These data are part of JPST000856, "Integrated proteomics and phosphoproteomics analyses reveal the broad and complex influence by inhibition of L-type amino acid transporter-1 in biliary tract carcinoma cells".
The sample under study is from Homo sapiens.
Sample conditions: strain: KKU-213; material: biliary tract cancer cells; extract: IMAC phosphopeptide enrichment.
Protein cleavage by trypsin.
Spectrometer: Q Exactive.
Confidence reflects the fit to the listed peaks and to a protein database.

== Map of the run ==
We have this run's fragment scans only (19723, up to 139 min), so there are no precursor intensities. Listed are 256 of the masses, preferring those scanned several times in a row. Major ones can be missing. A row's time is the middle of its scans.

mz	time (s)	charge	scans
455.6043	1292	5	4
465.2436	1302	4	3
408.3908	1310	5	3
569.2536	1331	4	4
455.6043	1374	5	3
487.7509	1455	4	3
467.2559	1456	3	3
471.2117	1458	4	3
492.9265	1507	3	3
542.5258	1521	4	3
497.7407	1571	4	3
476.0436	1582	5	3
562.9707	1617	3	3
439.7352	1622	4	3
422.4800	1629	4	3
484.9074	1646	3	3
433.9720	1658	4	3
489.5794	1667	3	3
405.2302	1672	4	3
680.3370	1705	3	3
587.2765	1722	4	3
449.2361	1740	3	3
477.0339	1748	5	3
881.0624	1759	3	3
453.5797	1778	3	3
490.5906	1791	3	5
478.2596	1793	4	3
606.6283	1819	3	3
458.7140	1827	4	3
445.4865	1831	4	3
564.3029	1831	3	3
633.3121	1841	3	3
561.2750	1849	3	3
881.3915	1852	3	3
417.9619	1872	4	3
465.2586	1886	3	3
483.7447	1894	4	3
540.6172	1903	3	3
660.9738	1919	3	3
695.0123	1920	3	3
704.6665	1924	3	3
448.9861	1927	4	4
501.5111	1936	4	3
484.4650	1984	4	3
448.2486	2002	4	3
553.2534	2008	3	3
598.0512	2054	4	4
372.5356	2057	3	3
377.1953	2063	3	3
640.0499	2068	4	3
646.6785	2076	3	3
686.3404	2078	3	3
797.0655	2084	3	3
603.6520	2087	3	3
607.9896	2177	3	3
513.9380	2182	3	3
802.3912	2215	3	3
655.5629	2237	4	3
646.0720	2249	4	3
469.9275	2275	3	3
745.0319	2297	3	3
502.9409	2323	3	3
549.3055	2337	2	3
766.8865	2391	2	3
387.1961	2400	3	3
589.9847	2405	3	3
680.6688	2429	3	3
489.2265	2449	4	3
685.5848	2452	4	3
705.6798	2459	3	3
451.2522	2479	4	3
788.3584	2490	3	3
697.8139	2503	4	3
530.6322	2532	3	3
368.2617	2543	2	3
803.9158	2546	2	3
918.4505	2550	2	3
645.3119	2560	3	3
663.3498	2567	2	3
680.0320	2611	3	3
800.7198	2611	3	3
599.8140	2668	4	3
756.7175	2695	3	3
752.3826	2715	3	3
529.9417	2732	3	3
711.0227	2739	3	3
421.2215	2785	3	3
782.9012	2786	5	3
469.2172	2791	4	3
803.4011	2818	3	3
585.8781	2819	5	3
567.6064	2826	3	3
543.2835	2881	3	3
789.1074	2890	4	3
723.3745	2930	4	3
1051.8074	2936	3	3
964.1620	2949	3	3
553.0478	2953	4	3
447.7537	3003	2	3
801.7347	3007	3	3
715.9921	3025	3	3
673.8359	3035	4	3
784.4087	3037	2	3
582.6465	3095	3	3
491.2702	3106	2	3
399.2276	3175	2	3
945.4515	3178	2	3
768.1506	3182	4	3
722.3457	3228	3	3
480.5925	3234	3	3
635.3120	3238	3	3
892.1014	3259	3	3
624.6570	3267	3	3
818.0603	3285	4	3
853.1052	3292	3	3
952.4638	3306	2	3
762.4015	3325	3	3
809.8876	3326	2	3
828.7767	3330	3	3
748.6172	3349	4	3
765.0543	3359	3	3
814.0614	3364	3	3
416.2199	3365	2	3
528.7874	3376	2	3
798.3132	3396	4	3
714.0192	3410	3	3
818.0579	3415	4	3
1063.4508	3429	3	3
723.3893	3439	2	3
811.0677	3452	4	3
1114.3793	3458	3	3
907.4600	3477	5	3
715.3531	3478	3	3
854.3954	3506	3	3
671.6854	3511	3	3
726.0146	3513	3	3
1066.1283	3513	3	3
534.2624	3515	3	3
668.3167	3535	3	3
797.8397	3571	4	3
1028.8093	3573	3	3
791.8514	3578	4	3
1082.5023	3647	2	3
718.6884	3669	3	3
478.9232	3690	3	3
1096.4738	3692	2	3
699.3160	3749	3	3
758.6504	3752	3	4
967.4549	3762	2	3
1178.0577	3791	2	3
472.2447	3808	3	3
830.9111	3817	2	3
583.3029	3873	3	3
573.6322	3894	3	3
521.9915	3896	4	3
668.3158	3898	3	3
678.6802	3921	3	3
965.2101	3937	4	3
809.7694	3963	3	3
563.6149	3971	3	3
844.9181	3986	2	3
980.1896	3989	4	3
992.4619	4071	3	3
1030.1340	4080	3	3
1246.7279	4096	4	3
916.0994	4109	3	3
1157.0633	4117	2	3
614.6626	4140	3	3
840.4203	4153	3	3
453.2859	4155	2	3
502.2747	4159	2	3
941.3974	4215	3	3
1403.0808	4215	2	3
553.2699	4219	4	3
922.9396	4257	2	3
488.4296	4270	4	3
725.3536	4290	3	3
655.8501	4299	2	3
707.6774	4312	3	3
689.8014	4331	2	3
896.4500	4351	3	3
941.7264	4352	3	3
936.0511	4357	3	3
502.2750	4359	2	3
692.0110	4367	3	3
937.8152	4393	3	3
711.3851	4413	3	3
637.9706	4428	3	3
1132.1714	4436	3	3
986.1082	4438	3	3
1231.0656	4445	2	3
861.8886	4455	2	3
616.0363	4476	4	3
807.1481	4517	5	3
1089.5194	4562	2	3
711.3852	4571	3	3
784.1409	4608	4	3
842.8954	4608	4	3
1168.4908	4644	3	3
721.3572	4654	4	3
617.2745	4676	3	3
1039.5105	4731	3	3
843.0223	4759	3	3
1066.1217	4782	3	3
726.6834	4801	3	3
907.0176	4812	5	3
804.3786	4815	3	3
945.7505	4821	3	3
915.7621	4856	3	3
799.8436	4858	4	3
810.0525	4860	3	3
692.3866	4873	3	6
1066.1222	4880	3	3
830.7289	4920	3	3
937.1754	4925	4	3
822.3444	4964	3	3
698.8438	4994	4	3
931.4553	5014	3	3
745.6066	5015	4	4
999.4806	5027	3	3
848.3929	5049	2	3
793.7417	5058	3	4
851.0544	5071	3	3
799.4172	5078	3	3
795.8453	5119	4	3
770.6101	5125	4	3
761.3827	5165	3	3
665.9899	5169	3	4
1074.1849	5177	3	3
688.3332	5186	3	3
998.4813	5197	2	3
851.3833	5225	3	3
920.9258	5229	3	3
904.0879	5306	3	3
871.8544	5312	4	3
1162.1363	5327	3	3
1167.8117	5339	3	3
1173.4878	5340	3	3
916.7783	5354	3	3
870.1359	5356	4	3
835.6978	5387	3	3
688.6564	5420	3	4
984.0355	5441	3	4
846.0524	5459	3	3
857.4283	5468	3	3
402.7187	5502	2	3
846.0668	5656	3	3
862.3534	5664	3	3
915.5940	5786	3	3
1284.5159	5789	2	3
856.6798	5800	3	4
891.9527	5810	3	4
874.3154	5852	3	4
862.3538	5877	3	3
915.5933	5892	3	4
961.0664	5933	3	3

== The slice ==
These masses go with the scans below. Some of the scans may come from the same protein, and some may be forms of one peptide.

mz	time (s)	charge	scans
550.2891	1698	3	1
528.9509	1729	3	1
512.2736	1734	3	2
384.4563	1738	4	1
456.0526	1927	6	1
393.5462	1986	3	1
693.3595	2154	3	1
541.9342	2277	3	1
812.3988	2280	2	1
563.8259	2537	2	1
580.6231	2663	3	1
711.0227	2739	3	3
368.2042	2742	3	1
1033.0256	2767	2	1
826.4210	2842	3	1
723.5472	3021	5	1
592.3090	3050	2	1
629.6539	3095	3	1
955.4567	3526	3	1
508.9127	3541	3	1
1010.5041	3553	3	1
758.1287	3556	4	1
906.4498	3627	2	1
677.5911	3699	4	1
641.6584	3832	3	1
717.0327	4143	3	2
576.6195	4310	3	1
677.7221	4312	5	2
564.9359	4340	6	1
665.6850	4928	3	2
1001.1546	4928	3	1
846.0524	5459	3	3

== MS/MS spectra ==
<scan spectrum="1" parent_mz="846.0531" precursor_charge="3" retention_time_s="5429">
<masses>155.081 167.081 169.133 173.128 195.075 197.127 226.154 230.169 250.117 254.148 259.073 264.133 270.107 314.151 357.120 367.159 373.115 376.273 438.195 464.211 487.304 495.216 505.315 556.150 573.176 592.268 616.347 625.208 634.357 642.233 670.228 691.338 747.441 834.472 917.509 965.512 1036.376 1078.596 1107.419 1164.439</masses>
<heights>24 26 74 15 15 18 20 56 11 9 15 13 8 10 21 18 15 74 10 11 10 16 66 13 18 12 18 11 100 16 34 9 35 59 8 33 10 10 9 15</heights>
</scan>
Fragment annotation: no assignments
Leading candidate: not identified

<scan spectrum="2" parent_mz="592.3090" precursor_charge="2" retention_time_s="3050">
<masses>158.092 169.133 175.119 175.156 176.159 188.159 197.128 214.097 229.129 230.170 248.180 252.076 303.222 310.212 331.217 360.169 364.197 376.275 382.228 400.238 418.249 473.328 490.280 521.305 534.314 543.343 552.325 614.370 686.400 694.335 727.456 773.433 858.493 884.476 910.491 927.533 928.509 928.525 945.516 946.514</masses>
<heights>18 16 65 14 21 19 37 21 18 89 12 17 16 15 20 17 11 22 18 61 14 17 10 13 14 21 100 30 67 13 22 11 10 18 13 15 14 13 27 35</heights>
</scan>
Fragment annotation: 175.119 = y(1) +R; 490.280 = y(4) +IMA; 686.400 = y(6) +PV; 331.217 = b(1) +[TMT6plex]-T; 694.335 = b(4) +S[Phospho]PV; 158.092 = y(1)-NH3; 229.129 = y(2)-NH3; 360.169 = y(3)-NH3; 400.238 = b(2)-H3PO4; 303.222 = a(1); 310.212 = internal-PVI; 230.170 = cleaved tag
Leading candidate: [TMT6plex]-TS[Phospho]PVIMAR - probable, 90%; or [TMT6plex]-T[Phospho]SPVIMAR - unlikely, 10%

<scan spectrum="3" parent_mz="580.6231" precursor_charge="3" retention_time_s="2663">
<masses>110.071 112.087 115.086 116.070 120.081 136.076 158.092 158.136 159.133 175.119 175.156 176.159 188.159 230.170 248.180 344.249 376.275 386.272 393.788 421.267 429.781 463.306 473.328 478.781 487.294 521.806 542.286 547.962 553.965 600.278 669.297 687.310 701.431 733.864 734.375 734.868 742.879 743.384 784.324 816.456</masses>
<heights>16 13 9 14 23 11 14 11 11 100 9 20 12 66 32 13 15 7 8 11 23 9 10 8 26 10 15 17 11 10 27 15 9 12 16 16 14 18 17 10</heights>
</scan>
Fragment annotation: 175.119 = y(1) +R; 600.278 = y(4) +YFD; 386.272 = b(1) +[TMT6plex]-R; 429.781 = b(3)^2 +K[TMT6plex]D; 487.294 = b(4)^2 +D; 158.092 = y(1)-NH3; 669.297 = y(5)-H3PO4; 784.324 = y(6)-H3PO4; 421.267 = b(3)-NH3^2; 478.781 = b(4)-NH3^2; 521.806 = b(5)-H3PO4^2; 547.962 = precursor-H3PO4^3; 112.087 = imm. R-NH3; 120.081 = imm. F; 136.076 = imm. Y; 230.170 = cleaved tag
Leading candidate: [TMT6plex]-RK[TMT6plex]DDS[Phospho]YFDR - confident, 99%

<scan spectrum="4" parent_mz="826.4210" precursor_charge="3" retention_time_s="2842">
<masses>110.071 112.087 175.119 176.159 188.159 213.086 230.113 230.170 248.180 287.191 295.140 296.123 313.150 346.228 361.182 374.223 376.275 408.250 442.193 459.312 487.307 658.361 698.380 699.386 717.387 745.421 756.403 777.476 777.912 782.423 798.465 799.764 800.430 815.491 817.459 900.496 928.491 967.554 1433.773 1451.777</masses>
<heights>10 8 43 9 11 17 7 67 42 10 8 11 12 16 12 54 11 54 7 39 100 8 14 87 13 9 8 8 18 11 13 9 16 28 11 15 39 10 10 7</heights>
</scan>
Fragment annotation: 175.119 = y(1) +R; 361.182 = y(3) +GE; 815.491 = y(5) +PK[TMT6plex]; 408.250 = y(5)^2; 287.191 = b(1) +[TMT6plex]-G; 374.223 = b(2) +S; 487.307 = b(3) +L; 699.386 = b(5) +PD; 800.430 = b(6) +T; 928.491 = b(7) +Q; 798.465 = y(5)-NH3; 1451.777 = y(12)-H3PO4; 782.423 = b(6)-H2O; 346.228 = a(2); 459.312 = a(3); 900.496 = a(7); 213.086 = internal-PD; 230.113 = internal-TQ; 295.140 = internal-QPS-H2O; 313.150 = internal-QPS; 442.193 = internal-PDTQ; 112.087 = imm. R-NH3; 230.170 = cleaved tag
Leading candidate: [TMT6plex]-GSLPDTQPSQGPST[Phospho]PK[TMT6plex]GER - likely, 65%; or [TMT6plex]-GSLPDTQPSQGPS[Phospho]TPK[TMT6plex]GER - unlikely, 20%; or [TMT6plex]-GSLPDTQPS[Phospho]QGPSTPK[TMT6plex]GER - unlikely, 10%

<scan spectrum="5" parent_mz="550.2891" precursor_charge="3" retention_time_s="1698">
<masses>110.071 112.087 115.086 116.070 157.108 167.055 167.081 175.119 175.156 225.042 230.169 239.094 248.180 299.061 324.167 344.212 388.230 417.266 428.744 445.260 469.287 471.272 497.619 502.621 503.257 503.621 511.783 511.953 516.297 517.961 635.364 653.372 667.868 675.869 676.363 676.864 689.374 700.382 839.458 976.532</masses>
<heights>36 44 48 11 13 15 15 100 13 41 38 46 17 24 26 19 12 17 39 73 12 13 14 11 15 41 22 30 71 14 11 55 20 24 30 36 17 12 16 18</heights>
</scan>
Fragment annotation: 175.119 = y(1) +R; 344.212 = b(1) +[TMT6plex]-N; 445.260 = b(2) +T; 516.297 = b(3) +A; 700.382 = b(5) +PS; 428.744 = b(6)^2 +R; 157.108 = y(1)-H2O; 839.458 = b(6)-NH3; 511.783 = b(8)-H3PO4^2; 417.266 = a(2); 112.087 = imm. R-NH3; 230.169 = cleaved tag
Leading candidate: [TMT6plex]-NTAPSRPS[Phospho]PTRR - likely, 70%; or [TMT6plex]-NTAPSRPSPT[Phospho]RR - unlikely, 30%

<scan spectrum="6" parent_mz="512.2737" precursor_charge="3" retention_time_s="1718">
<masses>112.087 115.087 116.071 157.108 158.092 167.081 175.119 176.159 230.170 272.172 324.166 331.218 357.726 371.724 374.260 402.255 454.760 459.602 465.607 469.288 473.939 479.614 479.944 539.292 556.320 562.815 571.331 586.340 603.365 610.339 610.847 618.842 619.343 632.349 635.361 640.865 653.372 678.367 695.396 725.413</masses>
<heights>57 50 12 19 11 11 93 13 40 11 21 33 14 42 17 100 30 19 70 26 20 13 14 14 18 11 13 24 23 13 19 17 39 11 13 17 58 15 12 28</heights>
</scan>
Fragment annotation: 175.119 = y(1) +R; 331.218 = b(1) +[TMT6plex]-T; 402.255 = b(2) +A; 586.340 = b(4) +PS; 371.724 = b(5)^2 +R; 157.108 = y(1)-H2O; 158.092 = y(1)-NH3; 695.396 = y(6)-H3PO4; 725.413 = b(5)-NH3; 454.760 = b(7)-H3PO4^2; 374.260 = a(2); 479.614 = precursor-H3PO4^3; 112.087 = imm. R-NH3; 230.170 = cleaved tag; 479.944 = precursor-H3PO4^3 M+1
Leading candidate: [TMT6plex]-TAPSRPS[Phospho]PTRR - likely, 75%; or [TMT6plex]-TAPSRPSPT[Phospho]RR - unlikely, 25%

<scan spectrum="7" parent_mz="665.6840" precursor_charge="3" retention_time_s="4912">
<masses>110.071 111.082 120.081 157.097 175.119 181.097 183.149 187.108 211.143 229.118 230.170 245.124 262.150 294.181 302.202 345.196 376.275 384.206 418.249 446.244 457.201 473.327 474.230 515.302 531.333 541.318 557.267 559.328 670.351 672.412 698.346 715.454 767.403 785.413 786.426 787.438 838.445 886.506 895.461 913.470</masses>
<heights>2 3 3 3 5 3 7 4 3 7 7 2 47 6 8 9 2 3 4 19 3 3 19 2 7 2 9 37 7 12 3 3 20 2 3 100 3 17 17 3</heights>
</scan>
Fragment annotation: no assignments
Leading candidate: unidentified

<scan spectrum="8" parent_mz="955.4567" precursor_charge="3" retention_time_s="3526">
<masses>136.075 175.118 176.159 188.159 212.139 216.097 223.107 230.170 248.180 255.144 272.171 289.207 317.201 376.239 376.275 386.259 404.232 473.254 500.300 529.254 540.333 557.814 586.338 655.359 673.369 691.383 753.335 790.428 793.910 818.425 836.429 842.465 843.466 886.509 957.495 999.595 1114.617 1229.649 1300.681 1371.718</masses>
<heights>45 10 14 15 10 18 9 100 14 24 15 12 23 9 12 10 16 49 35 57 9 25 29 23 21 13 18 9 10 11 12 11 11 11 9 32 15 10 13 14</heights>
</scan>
Fragment annotation: 175.118 = y(1) +R; 272.171 = y(2) +P; 529.254 = y(4) +PC[Carbamidomethyl]; 886.509 = y(5) +K[TMT6plex]; 999.595 = y(6) +I; 500.300 = y(6)^2; 1114.617 = y(7) +D; 557.814 = y(7)^2; 1229.649 = y(8) +D; 1300.681 = y(9) +A; 1371.718 = y(10) +A; 793.910 = y(13)^2 +SGA; 317.201 = b(1) +[TMT6plex]-S; 404.232 = b(2) +S; 255.144 = y(2)-NH3; 473.254 = b(3)-H3PO4; 586.338 = b(4)-H3PO4; 673.369 = b(5)-H3PO4; 753.335 = b(5)-H2O; 836.429 = b(6)-H3PO4; 289.207 = a(1); 376.239 = a(2); 216.097 = internal-SQ; 136.075 = imm. Y; 230.170 = cleaved tag
Leading candidate: [TMT6plex]-SSS[Phospho]ISYSQESGAAADDIK[TMT6plex]PC[Carbamidomethyl]PR - likely, 70%; or [TMT6plex]-SSSISYS[Phospho]QESGAAADDIK[TMT6plex]PC[Carbamidomethyl]PR - unlikely, 20%

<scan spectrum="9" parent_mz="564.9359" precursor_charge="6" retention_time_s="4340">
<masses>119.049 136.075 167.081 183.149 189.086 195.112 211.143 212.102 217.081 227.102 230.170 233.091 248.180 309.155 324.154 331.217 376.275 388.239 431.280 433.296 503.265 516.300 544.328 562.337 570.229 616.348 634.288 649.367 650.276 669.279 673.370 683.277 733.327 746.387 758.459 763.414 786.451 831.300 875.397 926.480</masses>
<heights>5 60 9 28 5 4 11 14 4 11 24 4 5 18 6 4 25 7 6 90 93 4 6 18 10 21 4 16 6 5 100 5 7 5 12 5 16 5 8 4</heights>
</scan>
Fragment annotation: 376.275 = y(1) +K[TMT6plex]; 433.296 = y(2) +G; 562.337 = y(3) +E; 649.367 = y(4) +S; 763.414 = y(5) +N; 926.480 = y(6) +Y; 331.217 = b(1) +[TMT6plex]-T; 388.239 = b(2) +G; 503.265 = b(3) +D; 616.348 = b(4) +L; 673.370 = b(5) +G; 786.451 = b(6) +I; 544.328 = y(3)-H2O; 746.387 = y(5)-NH3; 758.459 = a(6); 183.149 = internal-IP-CO; 189.086 = internal-SE-CO; 195.112 = internal-PP; 211.143 = internal-IP; 212.102 = internal-PN; 217.081 = internal-SE; 227.102 = internal-PE; 309.155 = internal-PPN; 324.154 = internal-PEP; 650.276 = internal-PPNPED; 136.075 = imm. Y; 230.170 = cleaved tag
Leading candidate: [TMT6plex]-TGDLGIPPNPEDRS[Phospho]PS[Phospho]PEPIYNSEGK[TMT6plex] - probable, 85%

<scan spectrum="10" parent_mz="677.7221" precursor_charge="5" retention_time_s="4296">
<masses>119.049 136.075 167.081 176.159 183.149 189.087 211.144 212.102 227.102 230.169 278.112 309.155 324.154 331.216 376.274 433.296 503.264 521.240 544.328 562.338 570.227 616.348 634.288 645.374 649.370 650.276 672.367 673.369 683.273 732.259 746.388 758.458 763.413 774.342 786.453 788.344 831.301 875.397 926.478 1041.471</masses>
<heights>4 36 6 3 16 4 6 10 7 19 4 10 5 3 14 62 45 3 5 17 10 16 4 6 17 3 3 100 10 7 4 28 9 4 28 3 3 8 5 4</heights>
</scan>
The same neutral mass as scan 9, in a different charge state. Recurring here: that scan's b(5), b(6), y(1), y(2), y(3), y(4), y(5) and y(6).
Fragment annotation: 376.274 = y(1) +K[TMT6plex]; 433.296 = y(2) +G; 562.338 = y(3) +E; 649.370 = y(4) +S; 763.413 = y(5) +N; 926.478 = y(6) +Y; 331.216 = b(1) +[TMT6plex]-T; 503.264 = b(3) +GD; 616.348 = b(4) +L; 673.369 = b(5) +G; 786.453 = b(6) +I; 544.328 = y(3)-H2O; 746.388 = y(5)-NH3; 645.374 = a(5); 758.458 = a(6); 183.149 = internal-IP-CO; 211.144 = internal-IP; 212.102 = internal-PN; 227.102 = internal-PE; 278.112 = internal-YN; 309.155 = internal-PPN; 324.154 = internal-PEP; 650.276 = internal-PPNPED; 136.075 = imm. Y; 230.169 = cleaved tag
Leading candidate: [TMT6plex]-TGDLGIPPNPEDRS[Phospho]PS[Phospho]PEPIYNSEGK[TMT6plex] - probable, 90%

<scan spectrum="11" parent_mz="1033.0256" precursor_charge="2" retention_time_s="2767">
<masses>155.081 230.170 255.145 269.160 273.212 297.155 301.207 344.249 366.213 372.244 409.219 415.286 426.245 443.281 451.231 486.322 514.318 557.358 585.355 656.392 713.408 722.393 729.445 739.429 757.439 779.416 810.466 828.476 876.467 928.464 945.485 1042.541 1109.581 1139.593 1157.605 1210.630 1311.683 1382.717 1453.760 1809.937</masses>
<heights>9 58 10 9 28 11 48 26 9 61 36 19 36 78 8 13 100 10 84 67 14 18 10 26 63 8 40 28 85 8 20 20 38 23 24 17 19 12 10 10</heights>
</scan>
Fragment annotation: 426.245 = y(4); 722.393 = y(7) +PAQ; 779.416 = y(8) +G; 876.467 = y(9) +P; 301.207 = b(1) +[TMT6plex]-A; 372.244 = b(2) +A; 443.281 = b(3) +A; 514.318 = b(4) +A; 585.355 = b(5) +A; 656.392 = b(6) +A; 757.439 = b(7) +T; 828.476 = b(8) +A; 255.145 = y(2)-NH3; 409.219 = y(4)-NH3; 945.485 = y(10)-H3PO4; 1042.541 = y(11)-H3PO4; 1139.593 = y(12)-H3PO4; 1210.630 = y(13)-H3PO4; 1311.683 = y(14)-H3PO4; 1382.717 = y(15)-H3PO4; 1453.760 = y(16)-H3PO4; 739.429 = b(7)-H2O; 810.466 = b(8)-H2O; 273.212 = a(1); 344.249 = a(2); 415.286 = a(3); 486.322 = a(4); 557.358 = a(5); 729.445 = a(7); 155.081 = internal-PG; 297.155 = internal-PAQ; 451.231 = internal-PGPAQ; 230.170 = cleaved tag
Leading candidate: [TMT6plex]-AAAAAATAPPS[Phospho]PGPAQPGPR - confident, 99%

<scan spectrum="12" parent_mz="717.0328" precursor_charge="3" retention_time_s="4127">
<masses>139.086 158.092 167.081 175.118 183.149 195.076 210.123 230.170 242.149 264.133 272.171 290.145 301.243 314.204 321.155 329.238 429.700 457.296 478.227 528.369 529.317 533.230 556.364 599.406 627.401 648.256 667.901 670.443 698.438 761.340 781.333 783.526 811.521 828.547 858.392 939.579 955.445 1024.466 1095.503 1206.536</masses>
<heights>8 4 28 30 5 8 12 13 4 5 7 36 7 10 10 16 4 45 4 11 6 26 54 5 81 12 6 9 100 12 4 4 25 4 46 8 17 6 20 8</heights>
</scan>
Fragment annotation: no assignments
Leading candidate: none found

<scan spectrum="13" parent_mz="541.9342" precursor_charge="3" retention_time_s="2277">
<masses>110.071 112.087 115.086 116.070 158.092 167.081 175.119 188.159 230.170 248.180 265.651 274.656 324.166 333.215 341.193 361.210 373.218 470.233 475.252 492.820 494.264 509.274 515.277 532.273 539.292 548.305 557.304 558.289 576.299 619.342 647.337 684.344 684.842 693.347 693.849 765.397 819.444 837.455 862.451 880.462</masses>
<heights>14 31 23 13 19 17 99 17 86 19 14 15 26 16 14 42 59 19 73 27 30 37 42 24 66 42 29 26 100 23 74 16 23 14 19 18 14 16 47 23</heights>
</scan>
Fragment annotation: 175.119 = y(1) +R; 373.218 = y(3) +PT; 361.210 = b(1) +[TMT6plex]-M; 475.252 = b(2) +N; 576.299 = b(3) +T; 647.337 = b(4) +A; 494.264 = b(7)^2 +PSR; 158.092 = y(1)-NH3; 539.292 = y(5)-H3PO4; 558.289 = b(3)-H2O; 333.215 = a(1); 548.305 = a(3); 619.342 = a(4); 509.274 = precursor-H3PO4^3; 341.193 = internal-PSR; 112.087 = imm. R-NH3; 230.170 = cleaved tag
Leading candidate: [TMT6plex]-MNTAPSRPS[Phospho]PTR - probable, 95%

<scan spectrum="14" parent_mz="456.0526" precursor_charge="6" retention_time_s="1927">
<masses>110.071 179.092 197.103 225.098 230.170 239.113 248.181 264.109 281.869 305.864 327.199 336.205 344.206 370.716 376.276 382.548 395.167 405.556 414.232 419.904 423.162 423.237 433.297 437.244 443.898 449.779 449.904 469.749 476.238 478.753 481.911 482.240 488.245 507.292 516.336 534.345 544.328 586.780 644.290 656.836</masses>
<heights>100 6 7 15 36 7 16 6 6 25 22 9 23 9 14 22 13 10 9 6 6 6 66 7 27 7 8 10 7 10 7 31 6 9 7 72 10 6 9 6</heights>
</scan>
Fragment annotation: 376.276 = y(1) +K[TMT6plex]; 433.297 = y(2) +G; 534.345 = y(3) +T; 336.205 = y(4)^2 +H; 305.864 = b(4)^3; 344.206 = b(5)^3 +D; 382.548 = b(6)^3 +D; 449.904 = b(8)^3 +SD; 488.245 = b(9)^3 +D; 516.336 = y(3)-H2O; 327.199 = y(4)-H2O^2; 370.716 = y(5)-H3PO4^2; 414.232 = y(6)-H3PO4^2; 449.779 = b(4)-NH3^2; 507.292 = b(5)-NH3^2; 239.113 = internal-HT; 110.071 = imm. H; 230.170 = cleaved tag
Leading candidate: [TMT6plex]-GRK[TMT6plex]DDDSDDESQSS[Phospho]HTGK[TMT6plex] - possible, 40%; or [TMT6plex]-GRK[TMT6plex]DDDS[Phospho]DDESQSSHTGK[TMT6plex] - unlikely, 25%; or [TMT6plex]-GRK[TMT6plex]DDDSDDESQS[Phospho]SHTGK[TMT6plex] - unlikely, 15%; or [TMT6plex]-GRK[TMT6plex]DDDSDDES[Phospho]QSSHTGK[TMT6plex] - unlikely, 10%

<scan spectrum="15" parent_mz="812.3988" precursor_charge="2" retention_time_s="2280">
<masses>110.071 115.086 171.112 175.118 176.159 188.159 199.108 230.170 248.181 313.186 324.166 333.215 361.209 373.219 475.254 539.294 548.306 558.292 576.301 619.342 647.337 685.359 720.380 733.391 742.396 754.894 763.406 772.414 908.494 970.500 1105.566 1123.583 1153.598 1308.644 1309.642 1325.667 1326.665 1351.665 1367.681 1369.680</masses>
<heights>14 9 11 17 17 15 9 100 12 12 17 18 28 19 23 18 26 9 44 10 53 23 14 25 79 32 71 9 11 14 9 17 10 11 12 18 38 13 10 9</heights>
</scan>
Same neutral mass as scan 13, at another charge and at about the same time. The peaks in common include scan 13's b(1), b(2), b(3), b(4), y(1) and y(3).
Fragment annotation: 175.118 = y(1) +R; 373.219 = y(3) +PT; 361.209 = b(1) +[TMT6plex]-M; 475.254 = b(2) +N; 576.301 = b(3) +T; 647.337 = b(4) +A; 539.294 = y(5)-H3PO4; 558.292 = b(3)-H2O; 970.500 = b(7)-NH3; 1153.598 = b(9)-H3PO4; 333.215 = a(1); 548.306 = a(3); 619.342 = a(4); 763.406 = precursor-H3PO4^2; 230.170 = cleaved tag
Leading candidate: [TMT6plex]-MNTAPSRPS[Phospho]PTR - probable, 95%

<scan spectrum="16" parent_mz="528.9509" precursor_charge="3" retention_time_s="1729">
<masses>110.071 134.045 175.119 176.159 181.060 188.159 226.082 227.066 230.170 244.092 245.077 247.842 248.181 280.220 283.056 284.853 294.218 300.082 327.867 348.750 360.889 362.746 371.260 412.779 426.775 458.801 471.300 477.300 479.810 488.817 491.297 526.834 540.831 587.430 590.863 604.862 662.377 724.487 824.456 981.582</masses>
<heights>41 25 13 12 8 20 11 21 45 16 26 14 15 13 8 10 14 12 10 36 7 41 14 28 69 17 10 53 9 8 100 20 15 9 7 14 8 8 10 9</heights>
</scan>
Fragment annotation: 134.045 = y(1) +D; 587.430 = b(1) +[TMT6plex]-K[TMT6plex]; 294.218 = b(1)^2; 724.487 = b(2) +H; 362.746 = b(2)^2; 426.775 = b(3)^2 +Q; 981.582 = b(4) +E; 491.297 = b(4)^2; 540.831 = b(5)^2 +V; 604.862 = b(6)^2 +Q; 662.377 = b(7)^2 +D; 244.092 = y(2)-H2O; 245.077 = y(2)-NH3; 110.071 = imm. H; 230.170 = cleaved tag
Leading candidate: [TMT6plex]-K[TMT6plex]HQEVQDQD - confident, 99%

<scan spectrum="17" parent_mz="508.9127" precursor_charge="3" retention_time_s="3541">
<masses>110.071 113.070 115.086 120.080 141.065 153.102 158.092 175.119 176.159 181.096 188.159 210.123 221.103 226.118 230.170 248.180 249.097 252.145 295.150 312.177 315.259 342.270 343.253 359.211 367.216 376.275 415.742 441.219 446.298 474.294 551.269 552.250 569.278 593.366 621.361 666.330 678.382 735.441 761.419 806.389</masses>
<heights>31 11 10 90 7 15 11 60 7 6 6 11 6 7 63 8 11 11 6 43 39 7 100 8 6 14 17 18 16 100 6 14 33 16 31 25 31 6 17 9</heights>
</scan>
Fragment annotation: 175.119 = y(1) +R; 312.177 = y(2) +H; 441.219 = y(3) +E; 569.278 = y(4) +Q; 666.330 = y(5) +P; 343.253 = b(1) +[TMT6plex]-I; 474.294 = b(2) +M; 621.361 = b(3) +F; 678.382 = b(4) +G; 158.092 = y(1)-NH3; 295.150 = y(2)-NH3; 551.269 = y(4)-H2O; 552.250 = y(4)-NH3; 806.389 = y(7)-H3PO4; 761.419 = b(5)-H3PO4; 315.259 = a(1); 446.298 = a(2); 593.366 = a(3); 226.118 = internal-PQ; 110.071 = imm. H; 120.080 = imm. F; 230.170 = cleaved tag
Leading candidate: [TMT6plex]-IMFGT[Phospho]PQEHR - confident, 99%

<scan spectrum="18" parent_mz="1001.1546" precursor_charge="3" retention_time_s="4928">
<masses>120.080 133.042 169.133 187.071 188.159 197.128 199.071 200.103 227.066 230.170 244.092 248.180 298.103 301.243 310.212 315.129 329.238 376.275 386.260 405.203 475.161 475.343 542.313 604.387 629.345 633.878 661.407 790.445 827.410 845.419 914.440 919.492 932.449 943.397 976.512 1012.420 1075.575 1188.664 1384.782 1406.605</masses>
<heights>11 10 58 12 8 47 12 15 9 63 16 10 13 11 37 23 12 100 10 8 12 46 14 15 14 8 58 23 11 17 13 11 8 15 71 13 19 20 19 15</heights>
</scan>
Fragment annotation: 376.275 = y(1) +K[TMT6plex]; 475.343 = y(2) +V; 604.387 = y(3) +E; 661.407 = y(4) +G; 790.445 = y(5) +E; 919.492 = y(6) +E; 976.512 = y(7) +G; 1075.575 = y(8) +V; 1188.664 = y(9) +L; 1384.782 = y(11) +PV; 329.238 = b(1) +[TMT6plex]-V; 386.260 = b(2) +G; 943.397 = b(7); 542.313 = b(4)-H3PO4; 629.345 = b(5)-H3PO4; 845.419 = b(7)-H3PO4; 932.449 = b(8)-H3PO4; 1012.420 = b(8)-H2O; 1406.605 = b(12)-H3PO4; 301.243 = a(1); 169.133 = internal-PV-CO; 187.071 = internal-GE; 197.128 = internal-PV; 200.103 = internal-AQ; 244.092 = internal-QD; 310.212 = internal-LPV; 315.129 = internal-AQD; 475.161 = internal-C[Carbamidomethyl]AQD; 133.042 = imm. C(cam); 230.170 = cleaved tag
Leading candidate: [TMT6plex]-VGSS[Phospho]SSESC[Carbamidomethyl]AQDLPVLVGEEGEVK[TMT6plex] - unlikely, 35%; or [TMT6plex]-VGS[Phospho]SSSESC[Carbamidomethyl]AQDLPVLVGEEGEVK[TMT6plex] - unlikely, 25%; or [TMT6plex]-VGSSS[Phospho]SESC[Carbamidomethyl]AQDLPVLVGEEGEVK[TMT6plex] - unlikely, 25%; or [TMT6plex]-VGSSSS[Phospho]ESC[Carbamidomethyl]AQDLPVLVGEEGEVK[TMT6plex] - unlikely, 10%

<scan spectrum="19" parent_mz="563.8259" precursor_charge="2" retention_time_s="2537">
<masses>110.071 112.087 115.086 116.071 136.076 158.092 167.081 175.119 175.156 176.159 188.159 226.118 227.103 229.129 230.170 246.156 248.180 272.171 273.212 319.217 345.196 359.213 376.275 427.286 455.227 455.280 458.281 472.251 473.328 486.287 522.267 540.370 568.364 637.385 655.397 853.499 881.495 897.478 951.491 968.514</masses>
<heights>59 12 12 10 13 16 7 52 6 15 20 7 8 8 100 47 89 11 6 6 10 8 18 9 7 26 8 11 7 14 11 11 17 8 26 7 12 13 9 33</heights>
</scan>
Fragment annotation: 175.119 = y(1) +R; 272.171 = y(2) +P; 455.280 = b(2) +[TMT6plex]-QP; 568.364 = b(3) +L; 158.092 = y(1)-NH3; 427.286 = a(2); 540.370 = a(3); 112.087 = imm. R-NH3; 230.170 = cleaved tag
Leading candidate: [TMT6plex]-QPLTEGPR - probable, 90%

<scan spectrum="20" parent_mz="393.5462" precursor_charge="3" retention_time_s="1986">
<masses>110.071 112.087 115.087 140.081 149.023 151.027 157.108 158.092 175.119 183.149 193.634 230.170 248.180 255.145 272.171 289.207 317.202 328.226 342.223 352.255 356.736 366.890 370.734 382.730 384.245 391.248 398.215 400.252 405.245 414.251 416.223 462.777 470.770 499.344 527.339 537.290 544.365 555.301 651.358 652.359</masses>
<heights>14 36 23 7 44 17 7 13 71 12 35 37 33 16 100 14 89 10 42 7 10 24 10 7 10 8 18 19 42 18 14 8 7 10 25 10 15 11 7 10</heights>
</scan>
Fragment annotation: 175.119 = y(1) +R; 272.171 = y(2) +P; 317.202 = b(1) +[TMT6plex]-S; 414.251 = b(2) +P; 527.339 = b(3) +I; 342.223 = b(4)^2 +R; 370.734 = b(5)^2 +G; 157.108 = y(1)-H2O; 158.092 = y(1)-NH3; 255.145 = y(2)-NH3; 398.215 = y(4)-H3PO4; 382.730 = y(7)-H3PO4^2; 405.245 = b(6)-H3PO4^2; 289.207 = a(1); 499.344 = a(3); 112.087 = imm. R-NH3; 230.170 = cleaved tag
Leading candidate: [TMT6plex]-SPIRGS[Phospho]PR - confident, 99%

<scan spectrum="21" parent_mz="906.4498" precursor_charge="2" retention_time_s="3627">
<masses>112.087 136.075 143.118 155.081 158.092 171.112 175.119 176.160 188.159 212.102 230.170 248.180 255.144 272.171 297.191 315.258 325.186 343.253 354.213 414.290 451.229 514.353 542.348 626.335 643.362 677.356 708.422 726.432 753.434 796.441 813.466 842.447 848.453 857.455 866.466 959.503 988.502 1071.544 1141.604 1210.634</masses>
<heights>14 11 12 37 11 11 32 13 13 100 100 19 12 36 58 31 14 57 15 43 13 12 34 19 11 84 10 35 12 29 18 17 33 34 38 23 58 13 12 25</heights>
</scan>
Fragment annotation: 175.119 = y(1) +R; 677.356 = y(7); 988.502 = y(10) +PVD; 343.253 = b(1) +[TMT6plex]-L; 414.290 = b(2) +A; 542.348 = b(3) +Q; 158.092 = y(1)-NH3; 1071.544 = y(11)-H3PO4; 726.432 = b(5)-H3PO4; 315.258 = a(1); 514.353 = a(3); 112.087 = imm. R-NH3; 230.170 = cleaved tag
Leading candidate: [TMT6plex]-LAQTT[Phospho]PVDSALGSSR - probable, 95%; or [TMT6plex]-LAQT[Phospho]TPVDSALGSSR - unlikely, 5%

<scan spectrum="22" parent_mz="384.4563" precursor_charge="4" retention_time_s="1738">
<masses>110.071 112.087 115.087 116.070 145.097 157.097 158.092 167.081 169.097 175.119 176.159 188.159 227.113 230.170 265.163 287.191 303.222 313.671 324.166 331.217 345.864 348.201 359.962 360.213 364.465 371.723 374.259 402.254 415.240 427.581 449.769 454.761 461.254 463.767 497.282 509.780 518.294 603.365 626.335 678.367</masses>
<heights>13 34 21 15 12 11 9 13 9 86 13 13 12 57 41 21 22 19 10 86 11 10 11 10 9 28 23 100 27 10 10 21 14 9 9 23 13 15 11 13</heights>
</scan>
Fragment annotation: 175.119 = y(1) +R; 265.163 = y(4)^2 +PTR; 331.217 = b(1) +[TMT6plex]-T; 402.254 = b(2) +A; 371.723 = b(5)^2 +PSR; 158.092 = y(1)-NH3; 415.240 = y(3)-NH3; 348.201 = y(6)-H3PO4^2; 518.294 = y(9)-H3PO4^2; 454.761 = b(7)-H3PO4^2; 303.222 = a(1); 374.259 = a(2); 359.962 = precursor-H3PO4^4; 169.097 = internal-AP; 112.087 = imm. R-NH3; 230.170 = cleaved tag; 360.213 = precursor-H3PO4^4 M+1
Leading candidate: [TMT6plex]-TAPSRPS[Phospho]PTRR - confident, 98%

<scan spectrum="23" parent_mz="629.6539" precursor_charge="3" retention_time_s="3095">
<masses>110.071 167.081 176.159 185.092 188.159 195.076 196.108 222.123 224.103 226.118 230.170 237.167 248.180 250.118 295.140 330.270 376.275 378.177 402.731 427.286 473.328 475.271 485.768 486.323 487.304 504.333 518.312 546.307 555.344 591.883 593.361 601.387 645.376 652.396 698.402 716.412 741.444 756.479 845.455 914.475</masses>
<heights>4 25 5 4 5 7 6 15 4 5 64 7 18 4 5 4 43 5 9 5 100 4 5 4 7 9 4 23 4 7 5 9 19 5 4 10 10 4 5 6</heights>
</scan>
Fragment annotation: 376.275 = y(1) +K[TMT6plex]; 473.328 = y(2) +P; 237.167 = y(2)^2; 756.479 = y(5) +PSV; 591.883 = y(7)-H3PO4^2; 230.170 = cleaved tag
Leading candidate: [Acetyl]-ATS[Phospho]PQK[TMT6plex]S[Phospho]PSVPK[TMT6plex] - likely, 75%; or [Acetyl]-AT[Phospho]SPQK[TMT6plex]S[Phospho]PSVPK[TMT6plex] - unlikely, 15%

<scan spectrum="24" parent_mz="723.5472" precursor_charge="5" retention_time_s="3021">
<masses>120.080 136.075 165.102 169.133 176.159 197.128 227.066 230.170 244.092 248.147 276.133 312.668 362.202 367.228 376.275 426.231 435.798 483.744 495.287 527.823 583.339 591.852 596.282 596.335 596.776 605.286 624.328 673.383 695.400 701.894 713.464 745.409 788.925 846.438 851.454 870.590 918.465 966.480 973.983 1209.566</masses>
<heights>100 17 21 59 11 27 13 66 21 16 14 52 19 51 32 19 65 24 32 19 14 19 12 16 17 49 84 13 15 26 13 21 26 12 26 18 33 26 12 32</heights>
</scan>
Fragment annotation: 376.275 = y(1) +K[TMT6plex]; 870.590 = y(3) +HK[TMT6plex]; 435.798 = y(3)^2; 367.228 = b(1) +[TMT6plex]-H; 495.287 = b(2) +Q; 248.147 = b(2)^2; 624.328 = b(3) +E; 312.668 = b(3)^2; 362.202 = b(4)^2 +V; 851.454 = b(5) +Q; 426.231 = b(5)^2; 966.480 = b(6) +D; 483.744 = b(6)^2; 1209.566 = b(8) +QD; 605.286 = b(8)^2; 527.823 = y(5)-H3PO4^2; 591.852 = y(6)-H3PO4^2; 673.383 = y(7)-H3PO4^2; 701.894 = y(8)-H3PO4^2; 745.409 = y(9)-H3PO4^2; 788.925 = y(10)-H3PO4^2; 846.438 = y(11)-H3PO4^2; 918.465 = y(13)-H3PO4^2; 596.282 = b(8)-H2O^2; 596.776 = b(8)-NH3^2; 596.335 = a(3); 169.133 = internal-PV-CO; 197.128 = internal-PV; 244.092 = internal-QD; 276.133 = internal-FQ; 120.080 = imm. F; 136.075 = imm. Y; 230.170 = cleaved tag
Leading candidate: [TMT6plex]-HQEVQDQDPVFQGSDSSGYQS[Phospho]DHK[TMT6plex]K[TMT6plex] - confident, 98%

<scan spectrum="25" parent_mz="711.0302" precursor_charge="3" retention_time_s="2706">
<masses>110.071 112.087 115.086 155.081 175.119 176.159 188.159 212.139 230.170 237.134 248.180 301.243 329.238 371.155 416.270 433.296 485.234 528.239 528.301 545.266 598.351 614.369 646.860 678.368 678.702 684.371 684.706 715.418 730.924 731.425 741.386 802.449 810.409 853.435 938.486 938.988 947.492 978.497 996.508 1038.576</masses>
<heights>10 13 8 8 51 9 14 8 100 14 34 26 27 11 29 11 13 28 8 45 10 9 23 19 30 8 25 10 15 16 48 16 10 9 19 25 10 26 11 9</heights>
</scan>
Fragment annotation: 175.119 = y(1) +R; 545.266 = y(5); 741.386 = y(7) +PV; 329.238 = b(1) +[TMT6plex]-V; 416.270 = b(2) +S; 614.369 = b(4) +PT; 715.418 = b(5) +T; 802.449 = b(6) +S; 528.301 = b(8)^2 +PR; 528.239 = y(5)-NH3; 810.409 = y(8)-H3PO4; 978.497 = y(10)-H3PO4; 1038.576 = b(8)-NH3; 646.860 = b(11)-H3PO4^2; 301.243 = a(1); 678.368 = precursor-H3PO4^3; 155.081 = internal-PG; 371.155 = internal-PGSE; 112.087 = imm. R-NH3; 230.170 = cleaved tag; 678.702 = precursor-H3PO4^3 M+1
Leading candidate: [TMT6plex]-VSPTTSPRPAS[Phospho]PVPGSER - confident, 99%

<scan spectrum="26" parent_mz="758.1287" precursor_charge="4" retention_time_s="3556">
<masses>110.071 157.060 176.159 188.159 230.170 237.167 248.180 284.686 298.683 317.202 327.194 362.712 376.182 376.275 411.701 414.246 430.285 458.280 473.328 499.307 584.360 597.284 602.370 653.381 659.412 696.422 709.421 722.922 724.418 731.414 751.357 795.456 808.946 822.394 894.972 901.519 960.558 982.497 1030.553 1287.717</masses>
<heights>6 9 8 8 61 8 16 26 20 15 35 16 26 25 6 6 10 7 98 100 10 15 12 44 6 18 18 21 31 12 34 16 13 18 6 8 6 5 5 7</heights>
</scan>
Fragment annotation: 376.275 = y(1) +K[TMT6plex]; 473.328 = y(2) +P; 237.167 = y(2)^2; 602.370 = y(3) +E; 731.414 = y(4) +E; 901.519 = y(6) +GL; 1030.553 = y(7) +E; 722.922 = y(9)^2 +GK[TMT6plex]; 808.946 = y(11)^2 +GD; 894.972 = y(13)^2 +GD; 317.202 = b(1) +[TMT6plex]-S; 430.285 = b(2) +L; 597.284 = b(3) +S[Phospho]; 751.357 = b(5) +PG; 822.394 = b(6) +A; 584.360 = y(3)-H2O; 499.307 = b(3)-H3PO4; 653.381 = b(5)-H3PO4; 724.418 = b(6)-H3PO4; 795.456 = b(7)-H3PO4; 230.170 = cleaved tag
Leading candidate: [TMT6plex]-SLS[Phospho]PGAASSSSGDGDGK[TMT6plex]EGLEEPK[TMT6plex] - confident, 99%

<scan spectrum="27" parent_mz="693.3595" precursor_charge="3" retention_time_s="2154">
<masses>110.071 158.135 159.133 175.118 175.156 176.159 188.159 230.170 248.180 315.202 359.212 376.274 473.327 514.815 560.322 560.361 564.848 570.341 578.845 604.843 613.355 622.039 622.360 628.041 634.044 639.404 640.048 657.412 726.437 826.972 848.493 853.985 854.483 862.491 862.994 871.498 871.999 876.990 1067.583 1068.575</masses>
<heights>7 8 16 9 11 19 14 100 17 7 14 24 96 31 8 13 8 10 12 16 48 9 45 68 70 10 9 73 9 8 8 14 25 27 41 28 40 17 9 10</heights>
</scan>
Fragment annotation: 376.274 = y(1) +K[TMT6plex]; 473.327 = y(2) +P; 560.361 = y(3) +S; 657.412 = y(4) +P; 359.212 = b(1) +[TMT6plex]-E; 639.404 = y(4)-H2O; 726.437 = y(5)-H3PO4; 854.483 = y(6)-H3PO4; 514.815 = b(5)-H3PO4^2; 578.845 = b(6)-H3PO4^2; 230.170 = cleaved tag
Leading candidate: [TMT6plex]-ESRK[TMT6plex]S[Phospho]QS[Phospho]PSPK[TMT6plex] - possible, 60%; or [TMT6plex]-ES[Phospho]RK[TMT6plex]SQS[Phospho]PSPK[TMT6plex] - unlikely, 35%

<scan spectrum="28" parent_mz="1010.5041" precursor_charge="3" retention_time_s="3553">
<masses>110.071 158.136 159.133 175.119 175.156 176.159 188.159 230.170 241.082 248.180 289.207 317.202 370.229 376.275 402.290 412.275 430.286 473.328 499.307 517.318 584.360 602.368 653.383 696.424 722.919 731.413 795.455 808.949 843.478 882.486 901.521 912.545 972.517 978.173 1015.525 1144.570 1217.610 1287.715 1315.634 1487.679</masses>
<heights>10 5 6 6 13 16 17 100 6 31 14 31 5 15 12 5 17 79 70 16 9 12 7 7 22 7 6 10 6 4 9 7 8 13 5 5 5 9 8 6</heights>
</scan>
The same neutral mass as scan 26, at another charge and at about the same time. Shared peaks include that scan's b(2), y(1), y(2), y(3), y(4), y(6), y(9)^2 and y(11)^2.
Fragment annotation: 376.275 = y(1) +K[TMT6plex]; 473.328 = y(2) +P; 602.368 = y(3) +E; 731.413 = y(4) +E; 901.521 = y(6) +GL; 722.919 = y(9)^2 +GK[TMT6plex]E; 808.949 = y(11)^2 +GD; 317.202 = b(1) +[TMT6plex]-S; 430.286 = b(2) +L; 584.360 = y(3)-H2O; 412.275 = b(2)-H2O; 499.307 = b(3)-H3PO4; 653.383 = b(5)-H3PO4; 795.455 = b(7)-H3PO4; 882.486 = b(8)-H3PO4; 1315.634 = b(13)-H3PO4; 1487.679 = b(15)-H3PO4; 289.207 = a(1); 402.290 = a(2); 230.170 = cleaved tag
Leading candidate: [TMT6plex]-SLS[Phospho]PGAASSSSGDGDGK[TMT6plex]EGLEEPK[TMT6plex] - probable, 85%; or [TMT6plex]-SLSPGAAS[Phospho]SSSGDGDGK[TMT6plex]EGLEEPK[TMT6plex] - unlikely, 5%

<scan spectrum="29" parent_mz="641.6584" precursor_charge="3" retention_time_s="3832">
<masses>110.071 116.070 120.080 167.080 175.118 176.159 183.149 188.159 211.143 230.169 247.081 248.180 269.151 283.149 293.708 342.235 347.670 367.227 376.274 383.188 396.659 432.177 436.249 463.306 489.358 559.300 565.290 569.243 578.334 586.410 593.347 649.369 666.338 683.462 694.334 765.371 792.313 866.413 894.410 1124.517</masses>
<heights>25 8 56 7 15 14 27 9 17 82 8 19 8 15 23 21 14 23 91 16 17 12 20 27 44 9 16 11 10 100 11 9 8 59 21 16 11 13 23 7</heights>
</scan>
Fragment annotation: 376.274 = y(1) +K[TMT6plex]; 489.358 = y(2) +L; 586.410 = y(3) +P; 293.708 = y(3)^2; 683.462 = y(4) +P; 342.235 = y(4)^2; 367.227 = b(1) +[TMT6plex]-H; 792.313 = b(4) +S[Phospho]EE; 396.659 = b(4)^2; 432.177 = b(5)^2 +A; 436.249 = b(2)-H3PO4; 565.290 = b(3)-H3PO4; 283.149 = b(3)-H3PO4^2; 694.334 = b(4)-H3PO4; 347.670 = b(4)-H3PO4^2; 765.371 = b(5)-H3PO4; 383.188 = b(5)-H3PO4^2; 894.410 = b(6)-H3PO4; 183.149 = internal-PL-CO; 211.143 = internal-PL; 110.071 = imm. H; 120.080 = imm. F; 230.169 = cleaved tag
Leading candidate: [TMT6plex]-HS[Phospho]EEAEFTPPLK[TMT6plex] - confident, 99%

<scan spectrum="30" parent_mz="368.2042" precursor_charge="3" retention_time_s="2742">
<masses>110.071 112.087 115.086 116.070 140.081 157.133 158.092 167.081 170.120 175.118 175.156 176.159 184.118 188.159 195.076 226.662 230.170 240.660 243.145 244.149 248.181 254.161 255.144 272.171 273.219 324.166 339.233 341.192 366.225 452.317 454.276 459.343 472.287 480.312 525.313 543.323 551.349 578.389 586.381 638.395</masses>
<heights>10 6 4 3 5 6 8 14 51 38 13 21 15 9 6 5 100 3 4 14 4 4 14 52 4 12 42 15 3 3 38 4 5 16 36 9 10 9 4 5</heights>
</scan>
Fragment annotation: 175.118 = y(1) +R; 272.171 = y(2) +P; 184.118 = b(1)^2 +[TMT6plex]-H; 480.312 = b(2) +I; 240.660 = b(2)^2; 551.349 = b(3) +A; 158.092 = y(1)-NH3; 254.161 = y(2)-H2O; 255.144 = y(2)-NH3; 341.192 = y(3)-H3PO4; 454.276 = y(4)-H3PO4; 525.313 = y(5)-H3PO4; 638.395 = y(6)-H3PO4; 339.233 = a(1); 452.317 = a(2); 110.071 = imm. H; 112.087 = imm. R-NH3; 230.170 = cleaved tag
Leading candidate: [TMT6plex]-HIALS[Phospho]PR - likely, 75%; or [TMT6plex]-HLALS[Phospho]PR - unlikely, 25%

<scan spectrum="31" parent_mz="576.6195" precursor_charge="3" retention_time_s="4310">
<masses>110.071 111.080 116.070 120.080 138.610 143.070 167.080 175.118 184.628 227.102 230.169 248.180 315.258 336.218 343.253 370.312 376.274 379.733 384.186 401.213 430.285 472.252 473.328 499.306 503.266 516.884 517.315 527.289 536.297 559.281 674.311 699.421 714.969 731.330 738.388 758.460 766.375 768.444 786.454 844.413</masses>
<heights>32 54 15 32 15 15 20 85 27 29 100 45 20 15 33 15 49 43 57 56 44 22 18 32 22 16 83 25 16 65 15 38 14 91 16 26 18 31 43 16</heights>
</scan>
Fragment annotation: 175.118 = y(1) +R; 401.213 = y(3) +PE; 472.252 = y(4) +A; 559.281 = y(5) +S; 674.311 = y(6) +D; 731.330 = y(7) +G; 844.413 = y(8) +L; 343.253 = b(1) +[TMT6plex]-L; 430.285 = b(2) +S; 517.315 = b(3) +S; 384.186 = y(3)-NH3; 499.306 = b(3)-H2O; 699.421 = b(5)-H3PO4; 786.454 = b(6)-H3PO4; 315.258 = a(1); 227.102 = internal-PE; 230.169 = cleaved tag
Leading candidate: [TMT6plex]-LSSLS[Phospho]SLGDSAPER - probable, 85%; or [TMT6plex]-LSSLSS[Phospho]LGDSAPER - unlikely, 10%

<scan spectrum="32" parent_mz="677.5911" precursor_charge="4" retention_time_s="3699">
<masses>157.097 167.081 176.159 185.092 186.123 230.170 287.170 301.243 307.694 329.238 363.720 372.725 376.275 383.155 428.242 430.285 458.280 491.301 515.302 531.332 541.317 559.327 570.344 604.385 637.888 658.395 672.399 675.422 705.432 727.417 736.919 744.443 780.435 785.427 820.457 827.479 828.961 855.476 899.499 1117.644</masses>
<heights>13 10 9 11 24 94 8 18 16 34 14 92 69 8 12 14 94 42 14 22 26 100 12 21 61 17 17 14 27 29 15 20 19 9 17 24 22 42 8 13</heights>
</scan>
Fragment annotation: 376.275 = y(1) +K[TMT6plex]; 491.301 = y(2) +D; 604.385 = y(3) +I; 705.432 = y(4) +T; 820.457 = y(5) +D; 637.888 = y(7)^2 +PK[TMT6plex]; 329.238 = b(1) +[TMT6plex]-V; 458.280 = b(2) +E; 559.327 = b(3) +T; 658.395 = b(4) +V; 672.399 = y(8)-H3PO4^2; 736.919 = y(9)-H3PO4^2; 780.435 = y(10)-H3PO4^2; 828.961 = y(11)-H3PO4^2; 541.317 = b(3)-H2O; 727.417 = b(5)-H3PO4; 855.476 = b(6)-H3PO4; 301.243 = a(1); 430.285 = a(2); 531.332 = a(3); 157.097 = internal-PS-CO; 167.081 = internal-PS-H2O; 185.092 = internal-PS; 570.344 = internal-PK[TMT6plex]D; 899.499 = internal-PK[TMT6plex]DTID; 230.170 = cleaved tag
Leading candidate: [TMT6plex]-VETVS[Phospho]QPSES[Phospho]PK[TMT6plex]DTIDK[TMT6plex] - confident, 98%

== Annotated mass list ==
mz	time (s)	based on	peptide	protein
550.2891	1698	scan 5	[TMT6plex]-NTAPSRPS[Phospho]PTRR (site uncertain)	NCOA5
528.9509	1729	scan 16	[TMT6plex]-K[TMT6plex]HQEVQDQD	POLR1F
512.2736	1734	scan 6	[TMT6plex]-TAPSRPS[Phospho]PTRR (site uncertain)	NCOA5
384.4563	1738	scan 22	[TMT6plex]-TAPSRPS[Phospho]PTRR	NCOA5
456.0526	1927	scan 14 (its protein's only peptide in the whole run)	[TMT6plex]-GRK[TMT6plex]DDDSDDESQSS[Phospho]HTGK[TMT6plex] (site uncertain)	UFL1 (rests on one peptide)
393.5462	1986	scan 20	[TMT6plex]-SPIRGS[Phospho]PR	NCOA5
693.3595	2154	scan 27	[TMT6plex]-ESRK[TMT6plex]S[Phospho]QS[Phospho]PSPK[TMT6plex] (site uncertain)	SCAF11
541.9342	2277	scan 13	[TMT6plex]-MNTAPSRPS[Phospho]PTR	NCOA5
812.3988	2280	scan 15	[TMT6plex]-MNTAPSRPS[Phospho]PTR	NCOA5
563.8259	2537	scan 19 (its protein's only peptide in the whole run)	[TMT6plex]-QPLTEGPR	TP53TG5 (rests on one peptide)
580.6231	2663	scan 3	[TMT6plex]-RK[TMT6plex]DDS[Phospho]YFDR	NCOA5
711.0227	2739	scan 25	[TMT6plex]-VSPTTSPRPAS[Phospho]PVPGSER	GAS2L1
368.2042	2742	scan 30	[TMT6plex]-HIALS[Phospho]PR (I or L uncertain)	POLR1F (or a close relative)
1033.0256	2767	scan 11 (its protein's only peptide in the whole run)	[TMT6plex]-AAAAAATAPPS[Phospho]PGPAQPGPR	SAMD1 (rests on one peptide)
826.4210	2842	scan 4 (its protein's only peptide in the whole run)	[TMT6plex]-GSLPDTQPSQGPST[Phospho]PK[TMT6plex]GER (site uncertain)	KIF18B (rests on one peptide)
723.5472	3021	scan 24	[TMT6plex]-HQEVQDQDPVFQGSDSSGYQS[Phospho]DHK[TMT6plex]K[TMT6plex]	POLR1F
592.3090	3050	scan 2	[TMT6plex]-TS[Phospho]PVIMAR (site uncertain)	ARHGEF11
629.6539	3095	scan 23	[Acetyl]-ATS[Phospho]PQK[TMT6plex]S[Phospho]PSVPK[TMT6plex] (site uncertain)	PARVA
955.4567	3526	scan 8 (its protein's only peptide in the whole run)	[TMT6plex]-SSS[Phospho]ISYSQESGAAADDIK[TMT6plex]PC[Carbamidomethyl]PR (site uncertain)	RNF19A (rests on one peptide)
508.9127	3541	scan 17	[TMT6plex]-IMFGT[Phospho]PQEHR	NCOA5
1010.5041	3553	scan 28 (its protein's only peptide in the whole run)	[TMT6plex]-SLS[Phospho]PGAASSSSGDGDGK[TMT6plex]EGLEEPK[TMT6plex] (site uncertain)	AEBP2 (rests on one peptide)
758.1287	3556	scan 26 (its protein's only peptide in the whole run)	[TMT6plex]-SLS[Phospho]PGAASSSSGDGDGK[TMT6plex]EGLEEPK[TMT6plex]	AEBP2 (rests on one peptide)
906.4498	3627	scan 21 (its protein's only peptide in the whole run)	[TMT6plex]-LAQTT[Phospho]PVDSALGSSR (site uncertain)	RFX7 (rests on one peptide)
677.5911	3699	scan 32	[TMT6plex]-VETVS[Phospho]QPSES[Phospho]PK[TMT6plex]DTIDK[TMT6plex]	SCAF11
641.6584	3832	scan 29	[TMT6plex]-HS[Phospho]EEAEFTPPLK[TMT6plex]	POLR1F
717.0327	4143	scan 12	unassigned	-
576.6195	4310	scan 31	[TMT6plex]-LSSLS[Phospho]SLGDSAPER (site uncertain)	ARHGEF11
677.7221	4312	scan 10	[TMT6plex]-TGDLGIPPNPEDRS[Phospho]PS[Phospho]PEPIYNSEGK[TMT6plex]	SF1 (or a close relative)
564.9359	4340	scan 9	[TMT6plex]-TGDLGIPPNPEDRS[Phospho]PS[Phospho]PEPIYNSEGK[TMT6plex]	SF1 (or a close relative)
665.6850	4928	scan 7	unassigned	-
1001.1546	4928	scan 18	[TMT6plex]-VGSS[Phospho]SSESC[Carbamidomethyl]AQDLPVLVGEEGEVK[TMT6plex] (site uncertain)	SCAF11
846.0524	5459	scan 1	unassigned	-

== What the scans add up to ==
- Scans 2 and 31: 2 peptides of Rho guanine nucleotide exchange factor 11 (ARHGEF11, O15085). These scans cover residues 12-25 and 254-261 of its 1522 residues.
- Scans 3, 5, 6, 13, 15, 17, 20 and 22: 6 peptides of Nuclear receptor coactivator 5 (NCOA5, Q9HCD5). These scans cover residues 1-13, 29-36, 139-147 and 270-279 of its 579 residues.
- Scans 16, 24, 29 and 30: 4 peptides of DNA-directed RNA polymerase I subunit RPA43 (POLR1F, Q3B726). These scans cover residues 56-62, 283-308 and 315-326 of its 338 residues. 1 of the peptides could also come from a close relative.
- Scans 18, 27 and 32: 3 peptides of Protein SCAF11 (SCAF11, Q99590). These scans cover residues 470-493, 767-783 and 826-836 of its 1463 residues.